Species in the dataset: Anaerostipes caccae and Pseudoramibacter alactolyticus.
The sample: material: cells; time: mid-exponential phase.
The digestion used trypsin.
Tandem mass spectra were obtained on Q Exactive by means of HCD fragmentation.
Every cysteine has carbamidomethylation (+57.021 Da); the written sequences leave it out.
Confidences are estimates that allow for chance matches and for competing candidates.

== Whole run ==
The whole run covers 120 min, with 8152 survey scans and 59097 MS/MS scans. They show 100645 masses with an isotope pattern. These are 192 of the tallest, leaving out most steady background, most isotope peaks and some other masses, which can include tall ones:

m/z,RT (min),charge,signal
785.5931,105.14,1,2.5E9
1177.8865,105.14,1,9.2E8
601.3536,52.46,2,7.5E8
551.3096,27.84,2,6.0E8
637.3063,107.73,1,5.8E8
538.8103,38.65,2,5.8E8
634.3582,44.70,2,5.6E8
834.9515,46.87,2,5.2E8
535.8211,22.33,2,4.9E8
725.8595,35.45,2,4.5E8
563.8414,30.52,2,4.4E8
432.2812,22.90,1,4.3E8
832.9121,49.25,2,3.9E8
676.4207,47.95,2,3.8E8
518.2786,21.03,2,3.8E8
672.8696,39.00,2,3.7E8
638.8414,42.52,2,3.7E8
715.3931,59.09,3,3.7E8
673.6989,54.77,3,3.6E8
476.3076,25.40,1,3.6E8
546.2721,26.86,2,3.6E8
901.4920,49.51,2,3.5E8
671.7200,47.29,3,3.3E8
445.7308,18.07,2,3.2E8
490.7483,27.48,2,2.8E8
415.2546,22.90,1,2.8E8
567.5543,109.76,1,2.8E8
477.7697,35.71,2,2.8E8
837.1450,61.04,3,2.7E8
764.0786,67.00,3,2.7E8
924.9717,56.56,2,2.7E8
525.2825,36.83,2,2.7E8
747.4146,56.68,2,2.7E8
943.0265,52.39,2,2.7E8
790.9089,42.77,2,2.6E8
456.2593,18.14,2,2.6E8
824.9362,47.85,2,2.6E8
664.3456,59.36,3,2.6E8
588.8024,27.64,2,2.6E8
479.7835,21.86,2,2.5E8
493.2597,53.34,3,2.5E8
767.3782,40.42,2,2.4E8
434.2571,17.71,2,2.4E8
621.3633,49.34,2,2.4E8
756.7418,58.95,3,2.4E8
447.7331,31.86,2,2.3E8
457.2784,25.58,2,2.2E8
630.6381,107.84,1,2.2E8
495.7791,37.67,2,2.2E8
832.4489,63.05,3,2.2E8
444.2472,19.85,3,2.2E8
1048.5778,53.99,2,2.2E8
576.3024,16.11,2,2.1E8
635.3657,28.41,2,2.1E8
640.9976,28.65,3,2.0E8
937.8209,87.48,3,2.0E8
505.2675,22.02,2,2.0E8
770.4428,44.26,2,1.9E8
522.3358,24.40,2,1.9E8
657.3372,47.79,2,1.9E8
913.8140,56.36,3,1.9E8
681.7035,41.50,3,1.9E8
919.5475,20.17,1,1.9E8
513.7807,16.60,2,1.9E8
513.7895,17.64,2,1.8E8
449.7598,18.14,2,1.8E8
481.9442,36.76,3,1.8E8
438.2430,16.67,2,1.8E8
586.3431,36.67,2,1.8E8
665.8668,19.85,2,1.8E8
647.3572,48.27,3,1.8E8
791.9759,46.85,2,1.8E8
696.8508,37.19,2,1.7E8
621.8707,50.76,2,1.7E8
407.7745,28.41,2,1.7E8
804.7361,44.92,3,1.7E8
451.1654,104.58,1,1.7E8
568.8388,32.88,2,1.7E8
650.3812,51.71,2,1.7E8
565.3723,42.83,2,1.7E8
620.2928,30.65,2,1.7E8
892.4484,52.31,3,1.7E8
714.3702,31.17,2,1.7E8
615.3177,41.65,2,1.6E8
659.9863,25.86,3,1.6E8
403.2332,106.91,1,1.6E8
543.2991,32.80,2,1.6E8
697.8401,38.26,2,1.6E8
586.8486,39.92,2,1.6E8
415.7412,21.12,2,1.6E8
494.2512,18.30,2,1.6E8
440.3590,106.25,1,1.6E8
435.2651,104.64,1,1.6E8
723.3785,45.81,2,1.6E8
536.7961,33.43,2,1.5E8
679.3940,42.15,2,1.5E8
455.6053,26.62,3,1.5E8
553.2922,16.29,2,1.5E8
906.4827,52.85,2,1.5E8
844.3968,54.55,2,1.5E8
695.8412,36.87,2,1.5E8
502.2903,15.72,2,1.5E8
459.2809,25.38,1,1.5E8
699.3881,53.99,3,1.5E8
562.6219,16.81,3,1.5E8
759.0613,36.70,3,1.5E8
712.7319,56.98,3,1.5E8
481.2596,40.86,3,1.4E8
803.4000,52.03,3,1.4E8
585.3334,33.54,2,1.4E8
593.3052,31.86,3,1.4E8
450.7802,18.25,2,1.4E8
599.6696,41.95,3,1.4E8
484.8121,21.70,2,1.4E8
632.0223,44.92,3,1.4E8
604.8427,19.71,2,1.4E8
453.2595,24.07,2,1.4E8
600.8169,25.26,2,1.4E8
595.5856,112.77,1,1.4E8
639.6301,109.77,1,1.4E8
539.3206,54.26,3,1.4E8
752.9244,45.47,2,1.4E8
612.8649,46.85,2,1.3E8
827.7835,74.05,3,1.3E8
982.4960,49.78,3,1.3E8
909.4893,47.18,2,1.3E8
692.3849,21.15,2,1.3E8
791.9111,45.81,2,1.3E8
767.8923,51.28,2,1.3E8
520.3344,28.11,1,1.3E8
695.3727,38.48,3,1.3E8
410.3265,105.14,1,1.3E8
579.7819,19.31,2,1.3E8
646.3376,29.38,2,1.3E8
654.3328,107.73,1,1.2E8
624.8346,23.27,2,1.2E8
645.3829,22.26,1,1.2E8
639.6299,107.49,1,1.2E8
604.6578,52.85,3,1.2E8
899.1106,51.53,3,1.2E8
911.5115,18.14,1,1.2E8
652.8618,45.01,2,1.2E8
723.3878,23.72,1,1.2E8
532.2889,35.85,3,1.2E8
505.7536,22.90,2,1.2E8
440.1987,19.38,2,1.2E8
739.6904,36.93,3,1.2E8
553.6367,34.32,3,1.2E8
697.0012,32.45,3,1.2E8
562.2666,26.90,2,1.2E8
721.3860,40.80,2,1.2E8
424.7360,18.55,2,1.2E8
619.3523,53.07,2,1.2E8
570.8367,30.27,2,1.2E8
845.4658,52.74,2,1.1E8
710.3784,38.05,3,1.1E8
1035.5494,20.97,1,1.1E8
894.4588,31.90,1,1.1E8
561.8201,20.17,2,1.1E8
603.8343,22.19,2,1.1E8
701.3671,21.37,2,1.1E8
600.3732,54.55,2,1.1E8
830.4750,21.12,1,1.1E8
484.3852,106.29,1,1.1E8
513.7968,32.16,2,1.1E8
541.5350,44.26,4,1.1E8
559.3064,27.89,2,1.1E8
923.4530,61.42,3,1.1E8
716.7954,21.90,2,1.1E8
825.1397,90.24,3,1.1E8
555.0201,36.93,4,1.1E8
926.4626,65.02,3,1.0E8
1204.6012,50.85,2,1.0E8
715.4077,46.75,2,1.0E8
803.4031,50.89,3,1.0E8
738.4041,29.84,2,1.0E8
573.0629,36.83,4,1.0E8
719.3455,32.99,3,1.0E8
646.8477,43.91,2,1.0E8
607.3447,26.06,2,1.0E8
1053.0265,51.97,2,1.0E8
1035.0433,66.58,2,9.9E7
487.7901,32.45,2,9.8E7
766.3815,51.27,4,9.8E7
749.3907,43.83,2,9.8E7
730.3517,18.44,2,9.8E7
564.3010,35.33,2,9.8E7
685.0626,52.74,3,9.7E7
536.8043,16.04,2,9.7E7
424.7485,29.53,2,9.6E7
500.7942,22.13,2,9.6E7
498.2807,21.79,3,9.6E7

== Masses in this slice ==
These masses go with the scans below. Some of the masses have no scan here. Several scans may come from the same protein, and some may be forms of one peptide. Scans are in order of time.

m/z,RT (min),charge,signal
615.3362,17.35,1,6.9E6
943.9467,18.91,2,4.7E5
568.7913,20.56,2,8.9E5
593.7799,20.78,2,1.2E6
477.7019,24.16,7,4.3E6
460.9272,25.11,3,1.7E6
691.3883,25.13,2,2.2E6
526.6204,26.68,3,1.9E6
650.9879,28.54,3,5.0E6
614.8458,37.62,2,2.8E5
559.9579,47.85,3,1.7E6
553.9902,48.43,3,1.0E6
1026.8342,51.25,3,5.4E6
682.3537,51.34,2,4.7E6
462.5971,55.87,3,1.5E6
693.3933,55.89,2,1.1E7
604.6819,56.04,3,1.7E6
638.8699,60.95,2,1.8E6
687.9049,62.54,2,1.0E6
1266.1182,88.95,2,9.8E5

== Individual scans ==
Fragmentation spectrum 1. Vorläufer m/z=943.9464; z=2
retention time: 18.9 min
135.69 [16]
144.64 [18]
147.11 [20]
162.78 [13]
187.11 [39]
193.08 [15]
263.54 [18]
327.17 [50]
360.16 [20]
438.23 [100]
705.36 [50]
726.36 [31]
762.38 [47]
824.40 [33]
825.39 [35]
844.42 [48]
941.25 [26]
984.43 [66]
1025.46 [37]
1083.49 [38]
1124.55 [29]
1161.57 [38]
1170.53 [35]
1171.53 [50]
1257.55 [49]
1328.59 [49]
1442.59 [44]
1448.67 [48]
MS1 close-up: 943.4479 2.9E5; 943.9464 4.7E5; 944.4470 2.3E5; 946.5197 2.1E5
Best candidate: VSGTVNASSVCGGGYANASK picked at isotope +1, probability 90%
Annotation: y10 = 984.43 | b4-H2O = 327.17 | y12 isotope = 1171.53 | y13 = 1257.55 | y14 = 1328.59 | b2 = 187.11 | y11 = 1083.49 | y12 = 1170.53 | y9 = 824.40 | y1 = 147.11

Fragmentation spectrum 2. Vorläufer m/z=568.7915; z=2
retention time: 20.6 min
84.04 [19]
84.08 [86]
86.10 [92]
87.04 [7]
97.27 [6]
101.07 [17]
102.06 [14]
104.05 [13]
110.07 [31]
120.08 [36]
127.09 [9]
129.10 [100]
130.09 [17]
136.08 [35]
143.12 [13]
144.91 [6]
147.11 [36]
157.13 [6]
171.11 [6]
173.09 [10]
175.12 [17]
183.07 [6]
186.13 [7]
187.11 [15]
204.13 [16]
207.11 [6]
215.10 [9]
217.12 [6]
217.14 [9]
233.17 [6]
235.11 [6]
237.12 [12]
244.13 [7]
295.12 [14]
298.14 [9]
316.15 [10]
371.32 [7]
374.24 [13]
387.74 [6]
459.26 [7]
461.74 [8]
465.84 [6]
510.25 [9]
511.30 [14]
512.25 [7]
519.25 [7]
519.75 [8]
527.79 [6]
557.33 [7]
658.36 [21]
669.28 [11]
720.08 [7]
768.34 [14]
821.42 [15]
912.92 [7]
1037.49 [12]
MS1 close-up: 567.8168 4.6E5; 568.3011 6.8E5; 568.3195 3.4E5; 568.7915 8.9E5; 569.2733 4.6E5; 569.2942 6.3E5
Best candidate: VDTYFHNIK, probability 99%
Annotation: y1-H2O = 129.10 | imm. L/I = 86.10 | imm. K-NH3 = 84.08 | imm. F = 120.08 | y1 = 147.11 | imm. Y = 136.08 | imm. H = 110.07 | y5 = 658.36 | y1-NH3 = 130.09 | a2 = 187.11 | y6 = 821.42 | y4 = 511.30 | y3 = 374.24 | y8 = 1037.49 | b3 = 316.15 | b3-H2O = 298.14 | b2 = 215.10 | y8-H2O 2+ = 510.25 | y8 2+ isotope = 519.75 | y7 2+ = 461.74 | y8 2+ = 519.25

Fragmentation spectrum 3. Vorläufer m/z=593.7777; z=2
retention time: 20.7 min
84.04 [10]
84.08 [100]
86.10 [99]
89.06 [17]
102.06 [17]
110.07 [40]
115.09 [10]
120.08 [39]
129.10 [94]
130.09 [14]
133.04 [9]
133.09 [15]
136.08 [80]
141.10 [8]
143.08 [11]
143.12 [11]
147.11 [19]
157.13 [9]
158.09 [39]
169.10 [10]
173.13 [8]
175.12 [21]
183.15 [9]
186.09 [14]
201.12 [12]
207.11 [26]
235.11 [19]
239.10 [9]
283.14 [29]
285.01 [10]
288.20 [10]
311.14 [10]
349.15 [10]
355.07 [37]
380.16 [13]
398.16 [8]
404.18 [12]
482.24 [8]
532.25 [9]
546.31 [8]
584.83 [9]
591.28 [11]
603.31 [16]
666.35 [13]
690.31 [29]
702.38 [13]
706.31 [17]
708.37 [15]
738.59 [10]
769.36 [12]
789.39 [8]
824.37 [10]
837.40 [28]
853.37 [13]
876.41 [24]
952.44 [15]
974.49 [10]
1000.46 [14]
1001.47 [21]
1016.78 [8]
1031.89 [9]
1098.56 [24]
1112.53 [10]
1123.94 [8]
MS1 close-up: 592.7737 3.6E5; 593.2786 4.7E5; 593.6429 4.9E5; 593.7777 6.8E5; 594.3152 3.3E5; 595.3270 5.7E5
Best candidate: AYVFDASGNSR, probability 75%
Annotation: imm. Y = 136.08 | imm. F = 120.08 | y1-NH3 = 158.09 | a2 = 207.11 | y1 = 175.12 | b2 = 235.11 | y7 = 706.31 | y9 = 952.44 | y8 = 853.37 | y6 = 591.28

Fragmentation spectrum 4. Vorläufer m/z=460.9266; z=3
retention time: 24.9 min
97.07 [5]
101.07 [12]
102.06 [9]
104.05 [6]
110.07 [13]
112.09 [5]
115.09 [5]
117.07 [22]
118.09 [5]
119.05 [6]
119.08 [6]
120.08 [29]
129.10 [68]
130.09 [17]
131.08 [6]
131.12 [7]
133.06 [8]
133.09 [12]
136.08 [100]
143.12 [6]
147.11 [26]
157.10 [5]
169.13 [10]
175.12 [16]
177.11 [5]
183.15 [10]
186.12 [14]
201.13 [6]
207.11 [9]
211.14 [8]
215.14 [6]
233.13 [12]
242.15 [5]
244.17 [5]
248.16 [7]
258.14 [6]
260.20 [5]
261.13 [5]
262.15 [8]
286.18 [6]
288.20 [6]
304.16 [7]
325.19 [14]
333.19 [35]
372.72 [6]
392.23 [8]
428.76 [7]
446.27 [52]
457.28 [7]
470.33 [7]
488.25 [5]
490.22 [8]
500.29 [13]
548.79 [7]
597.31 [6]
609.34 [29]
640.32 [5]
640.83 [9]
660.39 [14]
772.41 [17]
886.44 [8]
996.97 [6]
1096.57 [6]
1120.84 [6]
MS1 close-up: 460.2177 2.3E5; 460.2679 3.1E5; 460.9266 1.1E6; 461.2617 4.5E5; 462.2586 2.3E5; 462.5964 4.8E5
Best candidate: VGKPLNYYIASR, probability 99%
Annotation: imm. Y = 136.08 | a2 = 129.10 | y4 = 446.27 | y3 = 333.19 | y5 = 609.34 | y6 = 772.41 | y1 = 175.12 | int. GK = 186.12 | int. PLN = 325.19 | int. PL-CO = 183.15 | y7 = 886.44 | y2 = 262.15 | int. PL = 211.14 | y9 2+ = 548.79 | y9 = 1096.57 | imm. R-NH3 = 112.09 | int. PLNY = 488.25 | b2 = 157.10

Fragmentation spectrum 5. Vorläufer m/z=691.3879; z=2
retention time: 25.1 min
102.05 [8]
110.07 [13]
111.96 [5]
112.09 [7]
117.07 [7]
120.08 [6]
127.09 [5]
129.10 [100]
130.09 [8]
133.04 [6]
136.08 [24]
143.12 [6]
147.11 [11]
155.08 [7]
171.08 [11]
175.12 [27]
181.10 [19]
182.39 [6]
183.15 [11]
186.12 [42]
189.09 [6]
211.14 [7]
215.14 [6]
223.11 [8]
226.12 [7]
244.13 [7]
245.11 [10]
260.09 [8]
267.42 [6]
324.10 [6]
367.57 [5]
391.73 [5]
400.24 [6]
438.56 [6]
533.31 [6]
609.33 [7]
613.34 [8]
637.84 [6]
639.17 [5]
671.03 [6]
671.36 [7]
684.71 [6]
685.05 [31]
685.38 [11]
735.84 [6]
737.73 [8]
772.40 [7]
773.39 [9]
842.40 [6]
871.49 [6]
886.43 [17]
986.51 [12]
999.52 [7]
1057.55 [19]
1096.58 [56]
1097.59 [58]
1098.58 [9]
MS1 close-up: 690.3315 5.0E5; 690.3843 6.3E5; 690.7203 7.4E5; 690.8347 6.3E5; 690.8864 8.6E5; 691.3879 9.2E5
Best candidate: VGKPLNYYIASR picked at isotope +1, probability 99%
Annotation: a2 = 129.10 | y9 isotope = 1097.59 | y9 = 1096.58 | y1 = 175.12 | imm. Y = 136.08 | y7 = 886.43 | y5 = 609.33 | imm. R-NH3 = 112.09 | y6 = 772.40 | y8 = 999.52

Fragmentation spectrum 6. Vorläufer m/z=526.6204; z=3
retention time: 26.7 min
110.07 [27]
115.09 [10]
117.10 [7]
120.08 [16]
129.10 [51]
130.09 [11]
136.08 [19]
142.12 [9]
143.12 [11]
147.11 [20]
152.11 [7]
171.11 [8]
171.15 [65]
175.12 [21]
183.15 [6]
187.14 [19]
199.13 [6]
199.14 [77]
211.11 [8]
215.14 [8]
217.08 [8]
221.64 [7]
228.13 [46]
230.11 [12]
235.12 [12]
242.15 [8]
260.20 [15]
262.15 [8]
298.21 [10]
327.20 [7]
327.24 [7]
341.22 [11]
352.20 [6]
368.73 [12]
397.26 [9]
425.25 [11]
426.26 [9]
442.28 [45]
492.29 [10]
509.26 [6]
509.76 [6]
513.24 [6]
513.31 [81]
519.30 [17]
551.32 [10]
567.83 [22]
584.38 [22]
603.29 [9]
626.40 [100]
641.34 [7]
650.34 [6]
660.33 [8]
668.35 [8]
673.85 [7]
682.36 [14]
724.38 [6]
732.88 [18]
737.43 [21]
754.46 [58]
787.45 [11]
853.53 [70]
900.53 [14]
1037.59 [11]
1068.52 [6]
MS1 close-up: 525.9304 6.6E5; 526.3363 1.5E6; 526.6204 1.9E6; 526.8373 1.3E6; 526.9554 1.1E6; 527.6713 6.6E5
Best candidate: LTDNPHLNLYHLK, probability 99%
Annotation: y1-H2O = 129.10 | imm. H = 110.07 | y9 2+ = 567.83 | y1 = 147.11 | a2 = 187.14 | imm. Y = 136.08 | y12 2+ = 732.88 | y8 2+ = 519.30 | y2 = 260.20 | y7 = 900.53 | y11 2+ = 682.36 | y6 = 787.45 | y8 = 1037.59 | int. LNL = 341.22 | y1-NH3 = 130.09 | y3 = 397.26 | b2 = 215.14 | y11-NH3 2+ = 673.85 | y12-NH3 2+ = 724.38
Further peaks fit a co-eluting peptide: VVVQIAPAVR/2 at m/z 526.34, with y1 = 175.12 | b2 = 199.14 | b3 = 298.21 | y4 = 442.28 | y5 = 513.31 | y6 = 626.40 | y7 = 754.46 | y8 = 853.53

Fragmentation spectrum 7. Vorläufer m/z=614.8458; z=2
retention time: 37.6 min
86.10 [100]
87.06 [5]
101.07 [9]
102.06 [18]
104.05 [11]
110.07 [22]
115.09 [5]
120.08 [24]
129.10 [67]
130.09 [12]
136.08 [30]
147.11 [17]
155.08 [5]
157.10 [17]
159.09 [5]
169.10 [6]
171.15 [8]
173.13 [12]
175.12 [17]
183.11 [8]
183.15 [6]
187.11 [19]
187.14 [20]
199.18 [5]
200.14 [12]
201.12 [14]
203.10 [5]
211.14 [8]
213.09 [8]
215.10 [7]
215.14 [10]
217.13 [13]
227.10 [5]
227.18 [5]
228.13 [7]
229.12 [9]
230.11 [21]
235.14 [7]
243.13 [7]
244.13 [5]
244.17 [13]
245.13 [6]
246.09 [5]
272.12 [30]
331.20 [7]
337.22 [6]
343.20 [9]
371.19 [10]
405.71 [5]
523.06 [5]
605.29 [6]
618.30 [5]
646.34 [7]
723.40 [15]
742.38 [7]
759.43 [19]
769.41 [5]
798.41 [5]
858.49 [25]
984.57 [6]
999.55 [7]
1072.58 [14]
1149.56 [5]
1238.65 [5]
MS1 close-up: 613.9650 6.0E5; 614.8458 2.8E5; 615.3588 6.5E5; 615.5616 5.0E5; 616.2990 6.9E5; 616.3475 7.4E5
Best candidate: GVDVVLDISSPK, probability 99%
Annotation: imm. L/I = 86.10 | a2 = 129.10 | b3 = 272.12 | y8 = 858.49 | int. VD-CO = 187.11 | y7 = 759.43 | y1 = 147.11 | b2 = 157.10 | y10 = 1072.58 | int. IS = 201.12 | y2 = 244.17 | y1-NH3 = 130.09 | int. IS-CO = 173.13 | b4 = 371.19 | a4 = 343.20 | int. LD = 229.12 | int. IS-H2O = 183.11 | y3 = 331.20 | int. VD = 215.10 | y6 = 646.34 | a3 = 244.13

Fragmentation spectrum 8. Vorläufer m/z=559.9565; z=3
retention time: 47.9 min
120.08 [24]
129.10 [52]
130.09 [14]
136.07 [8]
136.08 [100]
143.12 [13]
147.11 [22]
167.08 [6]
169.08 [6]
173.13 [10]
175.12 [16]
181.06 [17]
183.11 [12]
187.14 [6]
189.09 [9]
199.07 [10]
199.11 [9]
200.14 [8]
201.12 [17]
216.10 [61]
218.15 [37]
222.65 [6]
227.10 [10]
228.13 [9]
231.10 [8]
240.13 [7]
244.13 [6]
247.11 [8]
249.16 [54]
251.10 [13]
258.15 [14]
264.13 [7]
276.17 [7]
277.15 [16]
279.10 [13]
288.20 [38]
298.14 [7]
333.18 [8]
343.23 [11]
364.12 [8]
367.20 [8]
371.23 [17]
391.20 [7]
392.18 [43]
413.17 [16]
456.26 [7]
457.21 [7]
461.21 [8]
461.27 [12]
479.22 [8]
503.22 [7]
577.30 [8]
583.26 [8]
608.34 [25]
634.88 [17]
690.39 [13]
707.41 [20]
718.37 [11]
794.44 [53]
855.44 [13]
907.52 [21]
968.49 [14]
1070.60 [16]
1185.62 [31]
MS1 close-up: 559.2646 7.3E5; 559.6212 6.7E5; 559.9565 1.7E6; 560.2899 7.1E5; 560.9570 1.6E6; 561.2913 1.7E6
Best candidate: SQYIDYLSVFKDAK picked at isotope +1, probability 99%
Annotation: imm. Y = 136.08 | b2 = 216.10 | int. YI-CO = 249.16 | y7 = 794.44 | y1-H2O = 129.10 | int. YID = 392.18 | y2 = 218.15 | y10 = 1185.62 | y5 = 608.34 | imm. F = 120.08 | y1 = 147.11 | y8 = 907.52 | y6 = 707.41 | y2-NH3 = 201.12 | int. YI = 277.15 | y9 = 1070.60 | y1-NH3 = 130.09 | y6-NH3 = 690.39 | int. DY-CO = 251.10 | int. DY = 279.10 | y4 = 461.27 | b2-NH3 = 199.07 | y3 = 333.18 | y2-H2O = 200.14 | int. FKD = 391.20 | int. FK = 276.17 | int. KD = 244.13

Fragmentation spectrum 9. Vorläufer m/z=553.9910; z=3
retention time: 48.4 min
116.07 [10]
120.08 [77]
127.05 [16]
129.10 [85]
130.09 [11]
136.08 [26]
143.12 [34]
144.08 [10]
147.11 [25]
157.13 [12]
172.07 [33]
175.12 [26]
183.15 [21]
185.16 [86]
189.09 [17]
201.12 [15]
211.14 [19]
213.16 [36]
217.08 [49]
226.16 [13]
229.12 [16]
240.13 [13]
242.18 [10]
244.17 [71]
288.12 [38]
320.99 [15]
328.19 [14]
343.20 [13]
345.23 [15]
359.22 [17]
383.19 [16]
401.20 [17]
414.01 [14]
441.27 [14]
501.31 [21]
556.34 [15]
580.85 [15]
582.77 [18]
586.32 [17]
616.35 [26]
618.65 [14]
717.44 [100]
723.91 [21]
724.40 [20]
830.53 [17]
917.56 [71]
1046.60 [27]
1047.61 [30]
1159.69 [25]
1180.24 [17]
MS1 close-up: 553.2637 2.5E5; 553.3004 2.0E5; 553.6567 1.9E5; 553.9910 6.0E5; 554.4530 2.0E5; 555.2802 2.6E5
Best candidate: no confident match

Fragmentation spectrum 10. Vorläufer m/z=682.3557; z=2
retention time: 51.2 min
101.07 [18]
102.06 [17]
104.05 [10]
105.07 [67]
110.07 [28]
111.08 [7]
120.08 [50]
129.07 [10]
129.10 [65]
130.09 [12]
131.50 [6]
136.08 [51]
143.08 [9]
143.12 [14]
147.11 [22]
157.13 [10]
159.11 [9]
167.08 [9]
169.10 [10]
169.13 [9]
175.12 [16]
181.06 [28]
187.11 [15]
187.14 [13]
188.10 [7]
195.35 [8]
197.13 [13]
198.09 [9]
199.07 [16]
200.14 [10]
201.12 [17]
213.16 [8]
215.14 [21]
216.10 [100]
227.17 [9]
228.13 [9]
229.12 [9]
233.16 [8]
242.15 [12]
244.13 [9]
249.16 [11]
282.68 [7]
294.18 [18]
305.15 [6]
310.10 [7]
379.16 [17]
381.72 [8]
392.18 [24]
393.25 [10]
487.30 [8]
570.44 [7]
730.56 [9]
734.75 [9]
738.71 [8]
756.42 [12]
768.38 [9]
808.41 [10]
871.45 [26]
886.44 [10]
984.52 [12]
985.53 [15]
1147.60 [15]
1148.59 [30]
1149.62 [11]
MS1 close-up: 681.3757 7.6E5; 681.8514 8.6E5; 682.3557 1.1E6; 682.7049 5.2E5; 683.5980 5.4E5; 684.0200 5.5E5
Best candidate: SQYIDYLSVFK picked at isotope +1, probability 99%
Annotation: b2 = 216.10 | y1-H2O = 129.10 | imm. Y = 136.08 | imm. F = 120.08 | y7 = 871.45 | int. YID = 392.18 | y1 = 147.11 | y2 = 294.18 | imm. Q = 101.07 | b3 = 379.16 | b2-NH3 = 199.07 | y9 = 1147.60 | y6 = 756.42 | y1-NH3 = 130.09 | y3 = 393.25 | b2-H2O = 198.09 | a2 = 188.10

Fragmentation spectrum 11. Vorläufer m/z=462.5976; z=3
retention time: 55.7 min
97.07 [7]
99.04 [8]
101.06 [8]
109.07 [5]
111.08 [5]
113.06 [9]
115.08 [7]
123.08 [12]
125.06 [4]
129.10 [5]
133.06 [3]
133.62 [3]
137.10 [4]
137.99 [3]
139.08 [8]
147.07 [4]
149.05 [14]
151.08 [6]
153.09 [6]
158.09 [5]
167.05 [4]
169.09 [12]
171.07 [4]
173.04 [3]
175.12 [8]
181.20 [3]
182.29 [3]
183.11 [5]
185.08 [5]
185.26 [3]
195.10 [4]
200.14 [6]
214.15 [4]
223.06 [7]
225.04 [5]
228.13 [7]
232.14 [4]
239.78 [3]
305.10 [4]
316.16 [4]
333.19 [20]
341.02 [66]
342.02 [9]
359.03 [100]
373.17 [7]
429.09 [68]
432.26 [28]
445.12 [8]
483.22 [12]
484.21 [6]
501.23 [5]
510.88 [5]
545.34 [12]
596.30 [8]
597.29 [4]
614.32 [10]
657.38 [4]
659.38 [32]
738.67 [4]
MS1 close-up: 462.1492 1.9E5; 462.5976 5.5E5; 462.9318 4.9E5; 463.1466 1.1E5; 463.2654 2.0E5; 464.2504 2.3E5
Best candidate: QLGSDLINLVTGR, probability 99%
Annotation: y6 = 659.38 | y4 = 432.26 | y3 = 333.19 | y5 = 545.34 | b5-H2O = 483.22 | b6 = 614.32 | y1 = 175.12 | int. LGSD = 373.17 | b5-NH3 = 484.21 | y1-NH3 = 158.09 | b5 = 501.23 | b6-NH3 = 597.29 | y3-NH3 = 316.16 | y2 = 232.14 | a2 = 214.15

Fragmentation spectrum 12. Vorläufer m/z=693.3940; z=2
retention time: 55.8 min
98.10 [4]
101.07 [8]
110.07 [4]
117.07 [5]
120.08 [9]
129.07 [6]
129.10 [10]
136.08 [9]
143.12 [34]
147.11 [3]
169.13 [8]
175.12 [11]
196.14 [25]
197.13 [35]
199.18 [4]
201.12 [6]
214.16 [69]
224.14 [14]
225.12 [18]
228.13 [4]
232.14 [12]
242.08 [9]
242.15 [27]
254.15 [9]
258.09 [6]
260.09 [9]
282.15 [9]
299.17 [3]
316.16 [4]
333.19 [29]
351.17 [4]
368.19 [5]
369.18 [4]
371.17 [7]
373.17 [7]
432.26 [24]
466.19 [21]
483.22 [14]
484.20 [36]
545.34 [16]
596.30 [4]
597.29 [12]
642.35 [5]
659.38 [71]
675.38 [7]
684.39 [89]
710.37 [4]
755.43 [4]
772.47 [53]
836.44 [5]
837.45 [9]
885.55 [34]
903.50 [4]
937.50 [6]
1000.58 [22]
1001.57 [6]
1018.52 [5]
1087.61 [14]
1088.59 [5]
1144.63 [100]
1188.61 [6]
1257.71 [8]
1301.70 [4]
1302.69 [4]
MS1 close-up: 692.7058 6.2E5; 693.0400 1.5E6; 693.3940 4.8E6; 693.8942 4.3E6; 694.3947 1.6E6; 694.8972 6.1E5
The same neutral mass as scan 11, in a different charge state and at about the same time. Shared peaks include that scan's y1, y2, y3, y4, y5 and y6.
Best candidate: QLGSDLINLVTGR, probability 99%
Annotation: y11 = 1144.63 | prec-H2O 2+ = 684.39 | y6 = 659.38 | a2 = 214.16 | y7 = 772.47 | b5-NH3 = 484.20 | y8 = 885.55 | y3 = 333.19 | b2 = 242.15 | y4 = 432.26 | y9 = 1000.58 | b2-NH3 = 225.12 | y5 = 545.34 | y10 = 1087.61 | b5-H2O = 483.22 | b2-H2O = 224.14 | y2 = 232.14 | b6-NH3 = 597.29 | y1 = 175.12 | int. GSD-H2O = 242.08 | int. GSD = 260.09 | b3-NH3 = 282.15 | a1 = 101.07 | y12 = 1257.71 | int. LGSD = 373.17 | b9-NH3 = 937.50 | int. VT = 201.12 | y6-NH3 = 642.35 | b4-H2O = 368.19 | b4-NH3 = 369.18 | int. IN = 228.13 | b6-H2O = 596.30 | b7-NH3 = 710.37 | y7-NH3 = 755.43 | b3 = 299.17

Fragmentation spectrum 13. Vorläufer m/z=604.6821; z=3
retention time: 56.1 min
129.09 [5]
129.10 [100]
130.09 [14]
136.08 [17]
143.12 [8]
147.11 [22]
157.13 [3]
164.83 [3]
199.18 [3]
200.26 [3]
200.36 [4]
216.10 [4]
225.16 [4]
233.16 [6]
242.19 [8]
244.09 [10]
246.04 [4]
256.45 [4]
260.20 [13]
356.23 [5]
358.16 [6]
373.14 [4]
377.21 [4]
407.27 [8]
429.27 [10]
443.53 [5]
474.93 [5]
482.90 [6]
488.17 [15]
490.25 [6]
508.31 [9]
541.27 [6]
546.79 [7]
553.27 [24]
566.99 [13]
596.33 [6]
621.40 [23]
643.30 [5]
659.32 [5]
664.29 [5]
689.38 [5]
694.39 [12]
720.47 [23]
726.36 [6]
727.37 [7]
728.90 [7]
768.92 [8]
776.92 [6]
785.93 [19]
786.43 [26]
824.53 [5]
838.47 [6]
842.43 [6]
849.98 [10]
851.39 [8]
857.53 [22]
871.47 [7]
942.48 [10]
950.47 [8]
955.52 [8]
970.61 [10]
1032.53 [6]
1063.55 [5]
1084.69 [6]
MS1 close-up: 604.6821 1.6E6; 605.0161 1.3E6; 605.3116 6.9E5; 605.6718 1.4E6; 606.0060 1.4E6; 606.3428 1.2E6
Best candidate: IKNEEDILHVLTFLK, probability 99%
Annotation: y1-H2O = 129.10 | y13 2+ isotope = 786.43 | y6 = 720.47 | y5 = 621.40 | y7 = 857.53 | y1 = 147.11 | y13 2+ = 785.93 | int. NEED = 488.17 | y1-NH3 = 130.09 | y2 = 260.20 | y14 3+ = 566.99 | b12-H2O 2+ = 694.39 | y14 2+ = 849.98 | y7 2+ = 429.27 | y8 = 970.61 | y4 = 508.31 | y3 = 407.27 | b2 = 242.19 | b8 = 955.52 | y12 2+ = 728.90 | b9 2+ = 546.79 | b10 2+ = 596.33 | b13 2+ = 776.92 | int. EDI = 358.16 | b7 = 842.43 | b3 = 356.23 | int. NEE = 373.14 | b2-NH3 = 225.16

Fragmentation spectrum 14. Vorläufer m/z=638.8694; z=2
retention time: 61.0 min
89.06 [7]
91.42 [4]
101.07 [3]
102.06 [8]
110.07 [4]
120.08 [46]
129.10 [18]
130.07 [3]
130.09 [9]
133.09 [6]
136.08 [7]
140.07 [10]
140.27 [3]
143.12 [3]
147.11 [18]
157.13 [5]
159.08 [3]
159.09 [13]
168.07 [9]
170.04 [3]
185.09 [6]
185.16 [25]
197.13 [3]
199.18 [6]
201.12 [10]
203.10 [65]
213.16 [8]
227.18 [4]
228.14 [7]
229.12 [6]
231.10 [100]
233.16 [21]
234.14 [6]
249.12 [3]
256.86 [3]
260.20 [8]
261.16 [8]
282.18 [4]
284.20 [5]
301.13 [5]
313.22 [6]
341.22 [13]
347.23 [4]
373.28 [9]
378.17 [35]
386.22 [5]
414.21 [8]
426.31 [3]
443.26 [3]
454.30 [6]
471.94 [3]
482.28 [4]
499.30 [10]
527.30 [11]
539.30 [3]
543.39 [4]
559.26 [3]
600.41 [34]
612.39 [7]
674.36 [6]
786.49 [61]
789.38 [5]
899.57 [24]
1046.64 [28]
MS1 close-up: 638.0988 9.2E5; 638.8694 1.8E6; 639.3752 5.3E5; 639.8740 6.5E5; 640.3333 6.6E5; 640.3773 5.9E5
Best candidate: TEFLWGGLLLK, probability 99%
Annotation: b2 = 231.10 | a2 = 203.10 | y7 = 786.49 | imm. F = 120.08 | b3 = 378.17 | y6 = 600.41 | y9 = 1046.64 | y8 = 899.57 | int. FL-CO = 233.16 | y1 = 147.11 | y1-H2O = 129.10 | int. GGLL = 341.22 | imm. W = 159.09 | y1-NH3 = 130.09 | y3 = 373.28 | imm. E = 102.06 | int. LWGG = 414.21 | y2 = 260.20 | int. FL = 261.16 | int. GGL = 228.14 | int. LL-CO = 199.18 | int. GLL = 284.20 | int. WGG = 301.13 | y5 = 543.39 | int. LL = 227.18

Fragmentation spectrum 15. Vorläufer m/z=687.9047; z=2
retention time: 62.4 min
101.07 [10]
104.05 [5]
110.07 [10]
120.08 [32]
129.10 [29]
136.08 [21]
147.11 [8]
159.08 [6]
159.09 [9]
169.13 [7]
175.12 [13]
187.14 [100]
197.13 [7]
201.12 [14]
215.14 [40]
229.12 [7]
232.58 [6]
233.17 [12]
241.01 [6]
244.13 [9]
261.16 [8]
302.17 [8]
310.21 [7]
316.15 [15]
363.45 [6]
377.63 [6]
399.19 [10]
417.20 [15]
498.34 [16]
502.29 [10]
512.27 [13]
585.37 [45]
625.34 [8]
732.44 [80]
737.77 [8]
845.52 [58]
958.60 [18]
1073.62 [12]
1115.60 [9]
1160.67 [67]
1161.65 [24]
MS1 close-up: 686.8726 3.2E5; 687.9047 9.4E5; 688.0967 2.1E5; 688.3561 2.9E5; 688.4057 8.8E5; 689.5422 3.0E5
Best candidate: TLSDLLFSPLIR, probability 99%
Annotation: a2 = 187.14 | y6 = 732.44 | y10 = 1160.67 | y7 = 845.52 | y5 = 585.37 | b2 = 215.14 | imm. F = 120.08 | y8 = 958.60 | y4 = 498.34 | b4 = 417.20 | int. LSD = 316.15 | int. LS = 201.12 | y1 = 175.12 | b5-H2O = 512.27 | y9 = 1073.62 | int. LF-CO = 233.17 | b4-H2O = 399.19 | b3 = 302.17 | int. LF = 261.16 | int. DL = 229.12 | b2-H2O = 197.13

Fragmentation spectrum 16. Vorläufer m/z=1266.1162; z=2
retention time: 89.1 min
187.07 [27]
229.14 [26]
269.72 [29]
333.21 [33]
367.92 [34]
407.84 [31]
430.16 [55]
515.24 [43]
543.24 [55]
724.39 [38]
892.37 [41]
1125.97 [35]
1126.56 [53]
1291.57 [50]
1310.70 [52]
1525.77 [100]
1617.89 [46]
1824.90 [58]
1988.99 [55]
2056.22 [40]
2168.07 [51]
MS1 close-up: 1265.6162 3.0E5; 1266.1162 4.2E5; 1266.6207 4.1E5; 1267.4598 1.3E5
Best candidate: DAENIYDALSQALSSLDYEVSVK picked at isotope +1, probability 99%
Annotation: y14 = 1525.77 | y17 = 1824.90 | b4 = 430.16 | b5 = 543.24 | y10 = 1126.56 | y12 = 1310.70 | b12 = 1291.57 | a5 = 515.24 | b8 = 892.37 | y6 = 724.39 | y3 = 333.21 | b2 = 187.07

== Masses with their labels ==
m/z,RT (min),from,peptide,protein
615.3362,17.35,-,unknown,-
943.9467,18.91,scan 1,VSGTVNASSVCGGGYANASK picked at isotope +1,Uncharacterized protein (B0MGW8)
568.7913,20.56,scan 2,VDTYFHNIK,pfkB
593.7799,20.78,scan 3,AYVFDASGNSR (uncertain),"Uncharacterized protein (B0MGW8), if the peptide is right"
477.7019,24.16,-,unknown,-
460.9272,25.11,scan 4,VGKPLNYYIASR,"Hydrolase, NUDIX family (B0MDX6)"
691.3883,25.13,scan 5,VGKPLNYYIASR picked at isotope +1,"Hydrolase, NUDIX family (B0MDX6)"
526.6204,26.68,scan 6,LTDNPHLNLYHLK,"Hydrolase, NUDIX family (B0MDX6)"
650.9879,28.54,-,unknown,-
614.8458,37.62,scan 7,GVDVVLDISSPK,pfkB
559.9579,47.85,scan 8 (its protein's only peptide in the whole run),SQYIDYLSVFKDAK picked at isotope +1,DUF5105 domain-containing protein (B0MCW8) (rests on one peptide)
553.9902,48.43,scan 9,unknown,-
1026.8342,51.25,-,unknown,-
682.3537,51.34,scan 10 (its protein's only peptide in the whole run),SQYIDYLSVFK picked at isotope +1,DUF5105 domain-containing protein (B0MCW8) (rests on one peptide)
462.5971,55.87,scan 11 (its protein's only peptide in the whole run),QLGSDLINLVTGR,DUF5105 domain-containing protein (B0MCW8) (rests on one peptide)
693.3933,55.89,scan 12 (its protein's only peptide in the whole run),QLGSDLINLVTGR,DUF5105 domain-containing protein (B0MCW8) (rests on one peptide)
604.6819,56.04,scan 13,IKNEEDILHVLTFLK,pfkB
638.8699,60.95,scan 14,TEFLWGGLLLK,Uncharacterized protein (B0MGW8)
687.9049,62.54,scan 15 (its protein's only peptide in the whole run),TLSDLLFSPLIR,"ABC transporter, substrate-binding protein, family 5 (B0MHD5) (rests on one peptide)"
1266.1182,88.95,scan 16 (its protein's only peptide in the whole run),DAENIYDALSQALSSLDYEVSVK picked at isotope +1,DUF5105 domain-containing protein (B0MCW8) (rests on one peptide)

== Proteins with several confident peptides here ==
- Scans 1 and 14: 2 peptides of Uncharacterized protein (ANACAC_03205, B0MGW8, Anaerostipes caccae). These scans cover residues 214-233 and 529-539 of its 674 residues. Scan 3 may belong here too.
- Scans 2, 7 and 13: 3 peptides of Tagatose-6-phosphate kinase (pfkB, B0MEG3, Anaerostipes caccae). These scans cover residues 176-187, 214-228 and 313-321 of its 327 residues.
- Scans 4, 5 and 6: 2 peptides of Hydrolase, NUDIX family (ANACAC_01769, B0MDX6, Anaerostipes caccae). These scans cover residues 10-22 and 27-38 of its 202 residues.
- Scans 8, 10, 11, 12 and 16: 4 peptides of DUF5105 domain-containing protein (ANACAC_01410, B0MCW8, Anaerostipes caccae). These scans cover residues 91-113, 126-139 and 207-219 of its 219 residues.